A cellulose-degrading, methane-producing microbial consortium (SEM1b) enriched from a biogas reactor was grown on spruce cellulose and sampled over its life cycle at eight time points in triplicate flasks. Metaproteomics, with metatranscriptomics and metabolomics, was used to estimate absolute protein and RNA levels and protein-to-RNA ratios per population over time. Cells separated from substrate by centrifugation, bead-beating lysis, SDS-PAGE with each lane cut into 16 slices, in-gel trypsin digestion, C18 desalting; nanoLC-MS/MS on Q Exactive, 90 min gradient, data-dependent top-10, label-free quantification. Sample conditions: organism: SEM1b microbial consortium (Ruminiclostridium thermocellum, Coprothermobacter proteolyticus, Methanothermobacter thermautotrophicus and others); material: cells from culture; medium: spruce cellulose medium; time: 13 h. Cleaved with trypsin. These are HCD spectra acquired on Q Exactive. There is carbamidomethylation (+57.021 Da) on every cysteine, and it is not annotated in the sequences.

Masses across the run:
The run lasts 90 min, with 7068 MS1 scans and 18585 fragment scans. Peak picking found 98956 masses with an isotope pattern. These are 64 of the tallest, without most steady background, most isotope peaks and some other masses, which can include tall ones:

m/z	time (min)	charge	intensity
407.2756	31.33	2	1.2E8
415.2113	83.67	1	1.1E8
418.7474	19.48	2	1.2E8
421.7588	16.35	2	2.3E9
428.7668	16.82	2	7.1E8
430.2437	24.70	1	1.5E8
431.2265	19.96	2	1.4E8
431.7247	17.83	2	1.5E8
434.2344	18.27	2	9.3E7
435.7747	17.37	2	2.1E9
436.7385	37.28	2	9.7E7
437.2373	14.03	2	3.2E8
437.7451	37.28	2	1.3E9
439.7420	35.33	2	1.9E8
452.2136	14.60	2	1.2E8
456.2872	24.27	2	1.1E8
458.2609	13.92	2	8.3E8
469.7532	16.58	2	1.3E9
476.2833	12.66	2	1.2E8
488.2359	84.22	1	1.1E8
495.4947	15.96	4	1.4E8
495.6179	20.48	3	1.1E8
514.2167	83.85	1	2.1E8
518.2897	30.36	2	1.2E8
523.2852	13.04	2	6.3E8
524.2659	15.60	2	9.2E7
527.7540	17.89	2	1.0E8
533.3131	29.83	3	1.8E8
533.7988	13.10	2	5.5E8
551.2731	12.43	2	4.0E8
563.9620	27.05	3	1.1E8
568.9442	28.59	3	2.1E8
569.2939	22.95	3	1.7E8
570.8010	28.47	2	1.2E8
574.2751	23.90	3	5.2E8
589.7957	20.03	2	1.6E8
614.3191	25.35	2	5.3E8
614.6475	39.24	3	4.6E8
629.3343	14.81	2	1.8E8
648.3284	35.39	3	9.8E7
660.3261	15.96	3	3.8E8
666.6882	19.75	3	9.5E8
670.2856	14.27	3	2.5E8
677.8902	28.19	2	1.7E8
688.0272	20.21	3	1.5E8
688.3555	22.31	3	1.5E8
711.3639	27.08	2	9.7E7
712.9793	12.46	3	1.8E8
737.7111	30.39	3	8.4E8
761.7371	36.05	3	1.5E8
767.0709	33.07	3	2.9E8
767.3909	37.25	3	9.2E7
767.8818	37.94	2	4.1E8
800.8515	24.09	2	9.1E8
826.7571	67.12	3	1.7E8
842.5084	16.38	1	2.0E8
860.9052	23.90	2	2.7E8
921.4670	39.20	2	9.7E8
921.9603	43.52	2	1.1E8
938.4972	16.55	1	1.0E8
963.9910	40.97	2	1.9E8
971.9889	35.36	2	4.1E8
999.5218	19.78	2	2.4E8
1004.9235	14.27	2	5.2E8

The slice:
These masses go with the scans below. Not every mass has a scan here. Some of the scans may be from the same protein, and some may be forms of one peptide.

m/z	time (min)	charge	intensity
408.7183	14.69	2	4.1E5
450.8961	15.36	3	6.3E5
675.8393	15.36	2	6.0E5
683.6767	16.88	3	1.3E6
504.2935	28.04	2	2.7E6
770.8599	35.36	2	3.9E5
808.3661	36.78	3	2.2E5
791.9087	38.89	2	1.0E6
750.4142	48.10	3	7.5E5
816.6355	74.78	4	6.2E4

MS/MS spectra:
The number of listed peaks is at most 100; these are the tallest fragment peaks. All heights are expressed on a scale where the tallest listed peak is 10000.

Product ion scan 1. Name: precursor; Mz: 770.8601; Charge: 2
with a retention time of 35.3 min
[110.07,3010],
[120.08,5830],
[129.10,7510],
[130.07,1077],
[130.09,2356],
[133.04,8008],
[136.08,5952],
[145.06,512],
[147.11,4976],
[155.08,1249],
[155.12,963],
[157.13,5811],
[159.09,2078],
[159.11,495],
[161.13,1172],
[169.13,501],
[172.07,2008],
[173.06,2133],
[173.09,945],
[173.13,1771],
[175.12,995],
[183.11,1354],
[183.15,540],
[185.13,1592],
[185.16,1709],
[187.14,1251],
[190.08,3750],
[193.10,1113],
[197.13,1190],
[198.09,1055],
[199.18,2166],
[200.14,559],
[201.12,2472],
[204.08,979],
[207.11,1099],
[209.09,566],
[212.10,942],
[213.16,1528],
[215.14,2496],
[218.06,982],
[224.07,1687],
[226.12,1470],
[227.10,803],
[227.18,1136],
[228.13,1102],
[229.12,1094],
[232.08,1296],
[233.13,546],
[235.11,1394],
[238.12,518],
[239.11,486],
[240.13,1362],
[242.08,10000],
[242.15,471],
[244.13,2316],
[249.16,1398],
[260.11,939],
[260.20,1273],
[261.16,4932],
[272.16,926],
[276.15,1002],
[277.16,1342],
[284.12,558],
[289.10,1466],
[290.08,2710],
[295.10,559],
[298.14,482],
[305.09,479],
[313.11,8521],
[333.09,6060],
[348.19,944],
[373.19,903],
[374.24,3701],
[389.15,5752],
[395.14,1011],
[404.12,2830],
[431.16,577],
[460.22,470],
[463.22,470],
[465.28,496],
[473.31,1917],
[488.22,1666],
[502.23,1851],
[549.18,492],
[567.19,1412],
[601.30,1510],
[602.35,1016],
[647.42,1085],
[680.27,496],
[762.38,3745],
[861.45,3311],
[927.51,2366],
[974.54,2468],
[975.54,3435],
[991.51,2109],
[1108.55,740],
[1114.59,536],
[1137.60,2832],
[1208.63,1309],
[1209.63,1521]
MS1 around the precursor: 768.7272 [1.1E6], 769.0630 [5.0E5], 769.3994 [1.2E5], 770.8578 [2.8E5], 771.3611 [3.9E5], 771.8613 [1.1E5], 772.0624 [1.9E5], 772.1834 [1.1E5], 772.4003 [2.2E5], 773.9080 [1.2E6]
Suggested sequence: DGCAYLVCEVINK (99%)
Peak annotations: [(133.04, "immonium C(cam)"), (129.10, "y1-H2O"), (333.09, "b3"), (136.08, "immonium Y"), (389.15, "VCE internal"), (147.11, "y1"), (261.16, "y2"), (762.38, "y6"), (374.24, "y3"), (861.45, "y7"), (1137.60, "y9"), (404.12, "b4"), (974.54, "y8"), (130.09, "y1-NH3"), (244.13, "y2-NH3"), (173.06, "b2"), (473.31, "y4"), (502.23, "LVCE internal"), (488.22, "VCEV internal"), (1209.63, "y10 isotope"), (289.10, "GCA internal"), (567.19, "b5"), (1208.63, "y10"), (602.35, "y5"), (395.14, "CAY internal"), (348.19, "AYL internal"), (373.19, "LVC internal"), (145.06, "a2"), (680.27, "b6"), (549.18, "b5-H2O"), (305.09, "a3")]

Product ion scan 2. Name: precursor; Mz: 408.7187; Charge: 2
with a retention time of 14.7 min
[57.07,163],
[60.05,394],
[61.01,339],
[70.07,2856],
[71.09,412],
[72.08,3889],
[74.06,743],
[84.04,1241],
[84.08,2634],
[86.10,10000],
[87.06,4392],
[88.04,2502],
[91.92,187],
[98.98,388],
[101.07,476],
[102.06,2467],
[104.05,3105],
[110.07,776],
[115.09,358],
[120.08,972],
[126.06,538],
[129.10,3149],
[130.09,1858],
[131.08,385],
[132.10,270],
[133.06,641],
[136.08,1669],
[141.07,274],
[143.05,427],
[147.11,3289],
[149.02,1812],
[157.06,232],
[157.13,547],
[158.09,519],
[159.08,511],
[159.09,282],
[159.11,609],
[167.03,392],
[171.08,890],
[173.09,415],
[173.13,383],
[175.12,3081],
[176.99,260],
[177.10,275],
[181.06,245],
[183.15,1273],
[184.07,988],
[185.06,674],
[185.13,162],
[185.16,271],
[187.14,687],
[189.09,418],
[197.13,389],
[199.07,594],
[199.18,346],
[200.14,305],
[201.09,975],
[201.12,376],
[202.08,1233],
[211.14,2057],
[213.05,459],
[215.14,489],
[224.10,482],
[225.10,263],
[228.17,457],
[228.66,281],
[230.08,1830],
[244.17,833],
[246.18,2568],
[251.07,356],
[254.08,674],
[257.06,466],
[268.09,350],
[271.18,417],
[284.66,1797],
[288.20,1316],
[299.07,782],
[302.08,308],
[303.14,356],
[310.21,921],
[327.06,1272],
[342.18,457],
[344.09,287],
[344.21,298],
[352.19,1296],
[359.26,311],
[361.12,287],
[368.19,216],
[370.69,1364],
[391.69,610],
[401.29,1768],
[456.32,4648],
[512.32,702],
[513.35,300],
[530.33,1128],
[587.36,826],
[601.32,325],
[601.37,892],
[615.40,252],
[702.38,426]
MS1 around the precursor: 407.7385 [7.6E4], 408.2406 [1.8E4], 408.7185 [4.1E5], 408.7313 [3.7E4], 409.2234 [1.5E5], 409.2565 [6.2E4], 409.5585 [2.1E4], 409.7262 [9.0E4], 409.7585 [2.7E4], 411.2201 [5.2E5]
Suggested sequence: NDMPIVK (99%)
Peak annotations: [(86.10, "immonium L/I"), (456.32, "y4"), (87.06, "a1"), (72.08, "immonium V"), (147.11, "y1"), (129.10, "y1-H2O"), (104.05, "immonium M"), (70.07, "immonium P"), (84.08, "immonium K-NH3"), (246.18, "y2"), (88.04, "immonium D"), (211.14, "PI internal"), (130.09, "y1-NH3"), (230.08, "b2"), (183.15, "PI-CO internal"), (202.08, "a2"), (310.21, "PIV internal"), (587.36, "y5"), (213.05, "b2-NH3"), (342.18, "MPI internal"), (228.17, "y2-H2O"), (359.26, "y3"), (344.09, "b3-NH3"), (361.12, "b3"), (228.66, "y4²⁺")]

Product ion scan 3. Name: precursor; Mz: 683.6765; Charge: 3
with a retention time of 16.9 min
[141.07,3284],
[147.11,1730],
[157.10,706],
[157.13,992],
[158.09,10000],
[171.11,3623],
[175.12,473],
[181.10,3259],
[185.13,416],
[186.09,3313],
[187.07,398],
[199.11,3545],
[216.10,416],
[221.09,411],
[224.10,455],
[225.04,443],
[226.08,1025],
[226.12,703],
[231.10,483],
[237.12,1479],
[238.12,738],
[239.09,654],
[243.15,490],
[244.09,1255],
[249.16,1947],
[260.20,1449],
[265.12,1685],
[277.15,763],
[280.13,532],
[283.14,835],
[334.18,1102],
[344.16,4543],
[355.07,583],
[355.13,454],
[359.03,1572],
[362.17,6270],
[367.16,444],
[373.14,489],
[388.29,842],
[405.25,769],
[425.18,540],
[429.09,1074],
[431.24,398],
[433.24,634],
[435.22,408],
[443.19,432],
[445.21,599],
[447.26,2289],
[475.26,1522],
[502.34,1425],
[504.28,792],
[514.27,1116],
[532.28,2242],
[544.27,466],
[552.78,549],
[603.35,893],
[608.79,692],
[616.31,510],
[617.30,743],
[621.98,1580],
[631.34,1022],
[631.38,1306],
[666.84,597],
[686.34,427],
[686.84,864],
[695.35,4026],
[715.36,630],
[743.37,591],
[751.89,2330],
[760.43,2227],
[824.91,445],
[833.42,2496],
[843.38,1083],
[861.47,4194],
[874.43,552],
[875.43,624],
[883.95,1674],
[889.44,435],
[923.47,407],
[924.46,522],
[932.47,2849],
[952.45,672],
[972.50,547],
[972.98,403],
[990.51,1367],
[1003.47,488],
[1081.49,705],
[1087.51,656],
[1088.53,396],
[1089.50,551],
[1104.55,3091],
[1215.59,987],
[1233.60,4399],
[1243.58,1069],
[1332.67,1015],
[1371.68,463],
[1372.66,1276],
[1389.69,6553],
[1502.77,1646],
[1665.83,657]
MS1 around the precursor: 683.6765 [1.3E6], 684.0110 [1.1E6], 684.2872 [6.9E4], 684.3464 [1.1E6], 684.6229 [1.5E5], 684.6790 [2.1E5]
Suggested sequence: NAPTYIGVENETEENKLK (99%)
Peak annotations: [(158.09, "a2"), (1389.69, "y12"), (362.17, "PTY internal"), (344.16, "PTY-H2O internal"), (1233.60, "y10"), (861.47, "y7"), (695.35, "y12²⁺"), (171.11, "IG internal"), (199.11, "PT internal"), (186.09, "b2"), (181.10, "PT-H2O internal"), (1104.55, "y9"), (932.47, "y16²⁺"), (833.42, "y14²⁺"), (751.89, "y13²⁺"), (532.28, "PTYIG internal"), (760.43, "y6"), (249.16, "YI-CO internal"), (147.11, "y1"), (265.12, "TY internal"), (883.95, "y15²⁺"), (1502.77, "y13"), (621.98, "y16³⁺"), (475.26, "PTYI internal"), (237.12, "TY-CO internal"), (260.20, "y2"), (502.34, "y4"), (990.51, "y8"), (631.38, "y5"), (1372.66, "y12-NH3"), (244.09, "EN internal"), (334.18, "YIG internal"), (226.08, "EN-H2O internal"), (631.34, "PTYIGV internal"), (1332.67, "y11"), (1215.59, "y10-H2O"), (686.84, "y12-NH3²⁺"), (388.29, "y3"), (283.14, "b3"), (277.15, "YI internal"), (617.30, "y10²⁺"), (157.10, "GV internal"), (608.79, "y10-NH3²⁺"), (1665.83, "y14"), (433.24, "YIGV internal"), (875.43, "y15-NH3²⁺"), (666.84, "y11²⁺"), (743.37, "y13-NH3²⁺"), (552.78, "y9²⁺"), (972.50, "y8-H2O"), (243.15, "NK internal"), (373.14, "ENE internal"), (231.10, "ET internal"), (544.27, "y9-NH3²⁺"), (1371.68, "y12-H2O"), (355.13, "ENE-H2O internal"), (824.91, "y14-NH3²⁺"), (367.16, "b4-NH3"), (686.34, "y12-H2O²⁺"), (216.10, "EN-CO internal"), (435.22, "TYIG internal"), (923.47, "y16-H2O²⁺"), (431.24, "y7²⁺")]

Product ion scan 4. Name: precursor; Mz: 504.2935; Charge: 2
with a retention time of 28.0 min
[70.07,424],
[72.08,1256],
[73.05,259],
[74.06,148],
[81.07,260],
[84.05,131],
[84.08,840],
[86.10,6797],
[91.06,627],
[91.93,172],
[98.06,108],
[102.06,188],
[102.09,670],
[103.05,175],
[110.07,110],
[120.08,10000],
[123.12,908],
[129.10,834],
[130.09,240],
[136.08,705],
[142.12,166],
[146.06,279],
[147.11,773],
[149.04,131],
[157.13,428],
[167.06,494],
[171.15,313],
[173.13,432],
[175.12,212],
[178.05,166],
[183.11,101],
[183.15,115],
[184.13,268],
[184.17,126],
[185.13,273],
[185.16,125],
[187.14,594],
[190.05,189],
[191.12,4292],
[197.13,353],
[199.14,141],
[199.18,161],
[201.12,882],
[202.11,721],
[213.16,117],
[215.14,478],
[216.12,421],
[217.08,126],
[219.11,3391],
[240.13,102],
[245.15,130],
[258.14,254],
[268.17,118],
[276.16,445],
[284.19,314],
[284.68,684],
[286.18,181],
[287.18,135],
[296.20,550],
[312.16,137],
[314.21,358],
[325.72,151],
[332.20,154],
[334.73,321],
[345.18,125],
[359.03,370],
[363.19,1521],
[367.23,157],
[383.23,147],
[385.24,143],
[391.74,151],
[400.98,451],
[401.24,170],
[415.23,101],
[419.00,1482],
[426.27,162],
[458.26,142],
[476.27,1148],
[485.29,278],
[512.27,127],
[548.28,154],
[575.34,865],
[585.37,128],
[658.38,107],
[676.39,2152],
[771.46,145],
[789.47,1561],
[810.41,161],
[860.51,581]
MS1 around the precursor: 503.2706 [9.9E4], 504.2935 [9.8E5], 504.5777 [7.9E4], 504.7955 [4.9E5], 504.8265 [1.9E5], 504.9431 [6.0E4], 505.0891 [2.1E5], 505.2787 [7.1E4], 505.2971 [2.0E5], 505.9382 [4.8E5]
Suggested sequence: FAITVLSEK (99%)
Peak annotations: [(120.08, "immonium F"), (86.10, "immonium L/I"), (191.12, "a2"), (219.11, "b2"), (676.39, "y6"), (789.47, "y7"), (363.19, "y3"), (72.08, "immonium V"), (476.27, "y4"), (201.12, "TV internal"), (575.34, "y5"), (84.08, "immonium K-NH3"), (129.10, "y1-H2O"), (147.11, "y1"), (187.14, "IT-CO internal"), (860.51, "y8"), (296.20, "ITV-H2O internal"), (215.14, "IT internal"), (276.16, "y2"), (173.13, "TV-CO internal"), (157.13, "AI-CO internal"), (314.21, "ITV internal"), (197.13, "IT-H2O internal"), (185.13, "AI internal"), (258.14, "y2-H2O"), (130.09, "y1-NH3"), (102.06, "immonium E"), (286.18, "AIT internal"), (401.24, "TVLS internal"), (332.20, "b3"), (74.06, "immonium T"), (771.46, "y7-H2O"), (385.24, "AITV internal"), (458.26, "y4-H2O"), (84.05, "immonium E-H2O"), (217.08, "SE internal"), (345.18, "y3-H2O"), (185.16, "VL-CO internal"), (268.17, "AIT-H2O internal"), (213.16, "VL internal"), (658.38, "y6-H2O"), (415.23, "b4-H2O"), (183.11, "TV-H2O internal")]

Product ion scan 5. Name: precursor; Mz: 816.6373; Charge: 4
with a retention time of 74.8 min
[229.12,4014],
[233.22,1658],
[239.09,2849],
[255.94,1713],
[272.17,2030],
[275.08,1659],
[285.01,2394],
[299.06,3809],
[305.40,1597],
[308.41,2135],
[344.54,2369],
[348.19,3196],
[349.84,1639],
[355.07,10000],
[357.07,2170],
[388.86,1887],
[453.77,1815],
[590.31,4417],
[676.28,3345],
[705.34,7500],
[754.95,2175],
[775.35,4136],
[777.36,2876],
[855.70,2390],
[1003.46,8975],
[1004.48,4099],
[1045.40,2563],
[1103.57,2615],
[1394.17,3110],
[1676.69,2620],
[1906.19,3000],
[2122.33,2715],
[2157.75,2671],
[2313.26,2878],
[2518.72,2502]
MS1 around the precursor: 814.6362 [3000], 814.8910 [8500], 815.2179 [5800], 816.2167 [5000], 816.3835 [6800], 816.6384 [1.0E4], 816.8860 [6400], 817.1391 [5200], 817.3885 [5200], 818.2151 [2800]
Suggested sequence: no reliable match

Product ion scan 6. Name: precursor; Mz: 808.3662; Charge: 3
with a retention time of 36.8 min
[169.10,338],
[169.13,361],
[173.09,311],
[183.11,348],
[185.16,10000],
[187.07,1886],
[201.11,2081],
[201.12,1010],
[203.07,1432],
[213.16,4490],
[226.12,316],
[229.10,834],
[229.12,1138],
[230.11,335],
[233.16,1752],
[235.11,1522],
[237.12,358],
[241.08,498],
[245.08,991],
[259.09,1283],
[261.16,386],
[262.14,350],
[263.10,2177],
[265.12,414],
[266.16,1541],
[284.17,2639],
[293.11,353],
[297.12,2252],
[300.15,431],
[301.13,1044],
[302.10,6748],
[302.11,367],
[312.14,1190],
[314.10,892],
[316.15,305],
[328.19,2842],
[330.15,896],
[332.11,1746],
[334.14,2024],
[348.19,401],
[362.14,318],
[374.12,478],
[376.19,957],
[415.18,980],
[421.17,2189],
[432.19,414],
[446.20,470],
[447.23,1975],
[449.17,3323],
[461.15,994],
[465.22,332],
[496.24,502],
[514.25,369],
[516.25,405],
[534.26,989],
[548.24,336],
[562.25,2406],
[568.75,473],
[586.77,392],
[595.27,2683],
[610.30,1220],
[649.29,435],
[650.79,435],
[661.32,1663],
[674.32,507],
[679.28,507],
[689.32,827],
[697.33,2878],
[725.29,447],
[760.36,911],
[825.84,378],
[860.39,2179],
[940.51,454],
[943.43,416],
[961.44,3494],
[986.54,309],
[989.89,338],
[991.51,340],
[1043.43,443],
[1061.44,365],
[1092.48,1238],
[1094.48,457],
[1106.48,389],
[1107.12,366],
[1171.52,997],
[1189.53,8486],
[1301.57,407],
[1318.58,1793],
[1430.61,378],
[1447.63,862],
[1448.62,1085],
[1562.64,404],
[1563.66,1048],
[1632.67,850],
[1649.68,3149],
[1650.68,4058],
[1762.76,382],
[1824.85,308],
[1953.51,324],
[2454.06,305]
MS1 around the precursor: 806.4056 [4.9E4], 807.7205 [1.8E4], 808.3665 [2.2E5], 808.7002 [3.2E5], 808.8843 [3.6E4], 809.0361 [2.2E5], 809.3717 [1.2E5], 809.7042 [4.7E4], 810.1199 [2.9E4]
Suggested sequence: VLDADFISDEEPMTYSYYHK (99%)
Peak annotations: [(185.16, "a2"), (1189.53, "y9"), (302.10, "DAD internal"), (213.16, "b2"), (1650.68, "y13 isotope"), (961.44, "y7"), (449.17, "DADF internal"), (1649.68, "y13"), (697.33, "y5"), (328.19, "b3"), (595.27, "y9²⁺"), (284.17, "y2"), (860.39, "y6"), (263.10, "DF internal"), (201.11, "PM-CO internal"), (334.14, "ADF internal"), (447.23, "y3"), (187.07, "DA internal"), (1318.58, "y10"), (233.16, "FI-CO internal"), (332.11, "SDE internal"), (661.32, "b6"), (266.16, "y2-H2O"), (235.11, "DF-CO internal"), (203.07, "SD internal"), (259.09, "EE internal"), (1092.48, "y8"), (610.30, "y4"), (312.14, "PMT-H2O internal"), (229.12, "LD internal"), (1448.62, "y11 isotope"), (301.13, "YH internal"), (201.12, "IS internal"), (1171.52, "y9-H2O"), (461.15, "SDEE internal"), (245.08, "DE internal"), (415.18, "LDAD internal"), (376.19, "DFI internal"), (330.15, "PMT internal"), (314.10, "SDE-H2O internal"), (1447.63, "y11"), (229.10, "PM internal"), (496.24, "b5-H2O"), (241.08, "EE-H2O internal"), (374.12, "DEE internal"), (650.79, "y10-H2O²⁺"), (300.15, "LDA internal"), (943.43, "y7-H2O"), (265.12, "TY internal"), (1562.64, "y12"), (348.19, "FIS internal"), (261.16, "FI internal"), (1762.76, "y14"), (514.25, "b5"), (237.12, "TY-CO internal"), (183.11, "IS-H2O internal"), (316.15, "ISD internal")]

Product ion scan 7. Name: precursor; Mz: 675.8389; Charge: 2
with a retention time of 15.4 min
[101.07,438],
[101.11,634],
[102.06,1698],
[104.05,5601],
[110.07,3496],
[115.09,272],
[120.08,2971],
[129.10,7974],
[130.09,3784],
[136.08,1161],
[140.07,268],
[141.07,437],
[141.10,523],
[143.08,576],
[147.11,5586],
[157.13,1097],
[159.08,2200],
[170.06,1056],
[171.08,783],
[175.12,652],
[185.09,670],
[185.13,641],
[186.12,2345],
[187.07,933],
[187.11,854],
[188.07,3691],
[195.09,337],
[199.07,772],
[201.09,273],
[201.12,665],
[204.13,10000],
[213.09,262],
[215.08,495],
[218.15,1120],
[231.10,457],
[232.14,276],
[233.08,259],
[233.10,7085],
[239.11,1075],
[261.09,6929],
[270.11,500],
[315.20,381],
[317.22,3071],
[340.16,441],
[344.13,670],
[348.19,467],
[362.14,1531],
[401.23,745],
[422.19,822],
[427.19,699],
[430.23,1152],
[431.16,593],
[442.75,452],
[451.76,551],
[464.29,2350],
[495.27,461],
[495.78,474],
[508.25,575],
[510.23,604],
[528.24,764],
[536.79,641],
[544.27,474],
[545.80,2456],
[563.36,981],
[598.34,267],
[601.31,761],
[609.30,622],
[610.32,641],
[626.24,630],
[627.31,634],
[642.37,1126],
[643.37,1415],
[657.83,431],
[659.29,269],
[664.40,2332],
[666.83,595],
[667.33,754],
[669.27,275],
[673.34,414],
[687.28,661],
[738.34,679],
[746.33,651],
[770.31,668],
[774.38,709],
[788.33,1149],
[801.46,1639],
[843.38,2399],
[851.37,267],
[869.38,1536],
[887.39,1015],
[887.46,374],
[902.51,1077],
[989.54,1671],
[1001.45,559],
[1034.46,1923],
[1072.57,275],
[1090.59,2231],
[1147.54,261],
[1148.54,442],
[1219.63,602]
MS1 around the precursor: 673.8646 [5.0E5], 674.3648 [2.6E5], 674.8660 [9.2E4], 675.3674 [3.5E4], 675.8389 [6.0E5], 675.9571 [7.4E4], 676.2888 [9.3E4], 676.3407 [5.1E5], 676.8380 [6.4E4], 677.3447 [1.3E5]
Suggested sequence: METSTHTVFLGK (99%)
Peak annotations: [(204.13, "y2"), (129.10, "y1-H2O"), (233.10, "a2"), (261.09, "b2"), (104.05, "immonium M"), (147.11, "y1"), (130.09, "y1-NH3"), (110.07, "immonium H"), (317.22, "y3"), (120.08, "immonium F"), (545.80, "y10²⁺"), (464.29, "y4"), (186.12, "y2-H2O"), (664.40, "y6"), (1090.59, "y10"), (1034.46, "b9"), (102.06, "immonium E"), (989.54, "y9"), (801.46, "y7"), (869.38, "b8-H2O"), (362.14, "b3"), (788.33, "b7"), (902.51, "y8"), (239.11, "TH internal"), (887.39, "b8"), (563.36, "y5"), (187.11, "y2-NH3"), (601.31, "y11-H2O²⁺"), (667.33, "prec-H2O²⁺ isotope"), (401.23, "y7²⁺"), (427.19, "TSTH internal"), (344.13, "b3-H2O"), (770.31, "b7-H2O"), (201.12, "TV internal"), (687.28, "b6"), (536.79, "y10-H2O²⁺"), (610.32, "y11²⁺"), (101.11, "immonium K"), (1219.63, "y11"), (666.83, "prec-H2O²⁺"), (431.16, "b4-H2O"), (451.76, "y8²⁺"), (495.78, "y9²⁺ isotope"), (348.19, "TVF internal"), (495.27, "y9²⁺"), (231.10, "ET internal"), (442.75, "y8-H2O²⁺"), (340.16, "THT internal"), (1072.57, "y10-H2O"), (669.27, "b6-H2O"), (659.29, "a6"), (213.09, "ET-H2O internal"), (1147.54, "b10")]

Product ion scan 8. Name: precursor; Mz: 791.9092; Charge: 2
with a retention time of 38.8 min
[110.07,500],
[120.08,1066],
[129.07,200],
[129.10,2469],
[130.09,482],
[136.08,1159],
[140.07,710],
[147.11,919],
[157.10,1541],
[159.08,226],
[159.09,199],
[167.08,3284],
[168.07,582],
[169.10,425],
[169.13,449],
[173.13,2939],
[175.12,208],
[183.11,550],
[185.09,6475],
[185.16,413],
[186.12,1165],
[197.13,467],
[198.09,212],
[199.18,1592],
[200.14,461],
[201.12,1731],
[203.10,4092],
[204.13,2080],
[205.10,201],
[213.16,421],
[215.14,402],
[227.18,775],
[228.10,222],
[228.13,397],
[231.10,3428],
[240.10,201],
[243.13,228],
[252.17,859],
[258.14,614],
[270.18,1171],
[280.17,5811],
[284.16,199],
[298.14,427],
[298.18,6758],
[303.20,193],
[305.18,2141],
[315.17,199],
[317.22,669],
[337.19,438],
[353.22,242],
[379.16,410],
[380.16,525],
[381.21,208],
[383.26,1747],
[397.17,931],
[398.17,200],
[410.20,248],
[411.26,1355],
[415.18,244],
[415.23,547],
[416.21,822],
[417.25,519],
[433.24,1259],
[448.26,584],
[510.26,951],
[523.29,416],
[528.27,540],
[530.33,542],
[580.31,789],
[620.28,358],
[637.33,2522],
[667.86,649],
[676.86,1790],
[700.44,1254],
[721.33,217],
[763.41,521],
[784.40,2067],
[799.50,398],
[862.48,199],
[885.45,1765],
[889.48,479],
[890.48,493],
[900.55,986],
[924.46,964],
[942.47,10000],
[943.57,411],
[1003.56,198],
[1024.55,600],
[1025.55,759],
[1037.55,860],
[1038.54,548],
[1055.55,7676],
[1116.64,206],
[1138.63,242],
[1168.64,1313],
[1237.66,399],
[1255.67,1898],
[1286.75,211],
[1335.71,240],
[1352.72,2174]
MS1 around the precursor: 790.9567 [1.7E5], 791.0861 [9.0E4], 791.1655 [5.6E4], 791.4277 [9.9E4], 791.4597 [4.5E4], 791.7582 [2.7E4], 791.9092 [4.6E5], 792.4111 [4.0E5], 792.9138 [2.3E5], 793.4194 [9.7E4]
Suggested sequence: TEPSIIGTFGFQTGK (99%)
Peak annotations: [(942.47, "y9"), (1055.55, "y10"), (298.18, "PSI internal"), (185.09, "PS internal"), (280.17, "PSI-H2O internal"), (203.10, "a2"), (231.10, "b2"), (167.08, "PS-H2O internal"), (173.13, "SI-CO internal"), (637.33, "y6"), (129.10, "y1-H2O"), (1352.72, "y13"), (305.18, "y3"), (204.13, "y2"), (784.40, "y7"), (1255.67, "y12"), (676.86, "y13²⁺"), (885.45, "y8"), (201.12, "SI internal"), (199.18, "II-CO internal"), (157.10, "PS-CO internal"), (411.26, "PSII internal"), (1168.64, "y11"), (433.24, "y4"), (186.12, "y2-H2O"), (120.08, "immonium F"), (924.46, "y9-H2O"), (510.26, "b5-H2O"), (397.17, "b4-H2O"), (147.11, "y1"), (1037.55, "y10-H2O"), (416.21, "y4-NH3"), (580.31, "y5"), (227.18, "II internal"), (667.86, "y13-H2O²⁺"), (183.11, "SI-H2O internal"), (415.23, "y4-H2O"), (528.27, "b5"), (130.09, "y1-NH3"), (1237.66, "y12-H2O"), (415.18, "b4"), (159.08, "GT internal"), (205.10, "FG internal")]

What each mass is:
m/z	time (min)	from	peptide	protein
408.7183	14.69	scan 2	NDMPIVK	Flavin reductase domain protein FMN-binding protein (A3DK35)
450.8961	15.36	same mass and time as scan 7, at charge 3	METSTHTVFLGK	Flavin reductase domain protein FMN-binding protein (A3DK35)
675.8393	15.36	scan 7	METSTHTVFLGK	Flavin reductase domain protein FMN-binding protein (A3DK35)
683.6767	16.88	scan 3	NAPTYIGVENETEENKLK	Flavin reductase domain protein FMN-binding protein (A3DK35)
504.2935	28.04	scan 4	FAITVLSEK	Flavin reductase domain protein FMN-binding protein (A3DK35)
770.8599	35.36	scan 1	DGCAYLVCEVINK	Flavin reductase domain protein FMN-binding protein (A3DK35)
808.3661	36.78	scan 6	VLDADFISDEEPMTYSYYHK	Flavin reductase domain protein FMN-binding protein (A3DK35)
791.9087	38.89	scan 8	TEPSIIGTFGFQTGK	Flavin reductase domain protein FMN-binding protein (A3DK35)
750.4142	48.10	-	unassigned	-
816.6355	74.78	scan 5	unassigned	-

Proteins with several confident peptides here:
- Scans 1, 2, 3, 4, 6, 7 and 8: 7 peptides of Flavin reductase domain protein FMN-binding protein (Cthe_3119, A3DK35, Acetivibrio thermocellus). These scans cover residues 62-85, 99-150 and 159-176 of its 220 residues.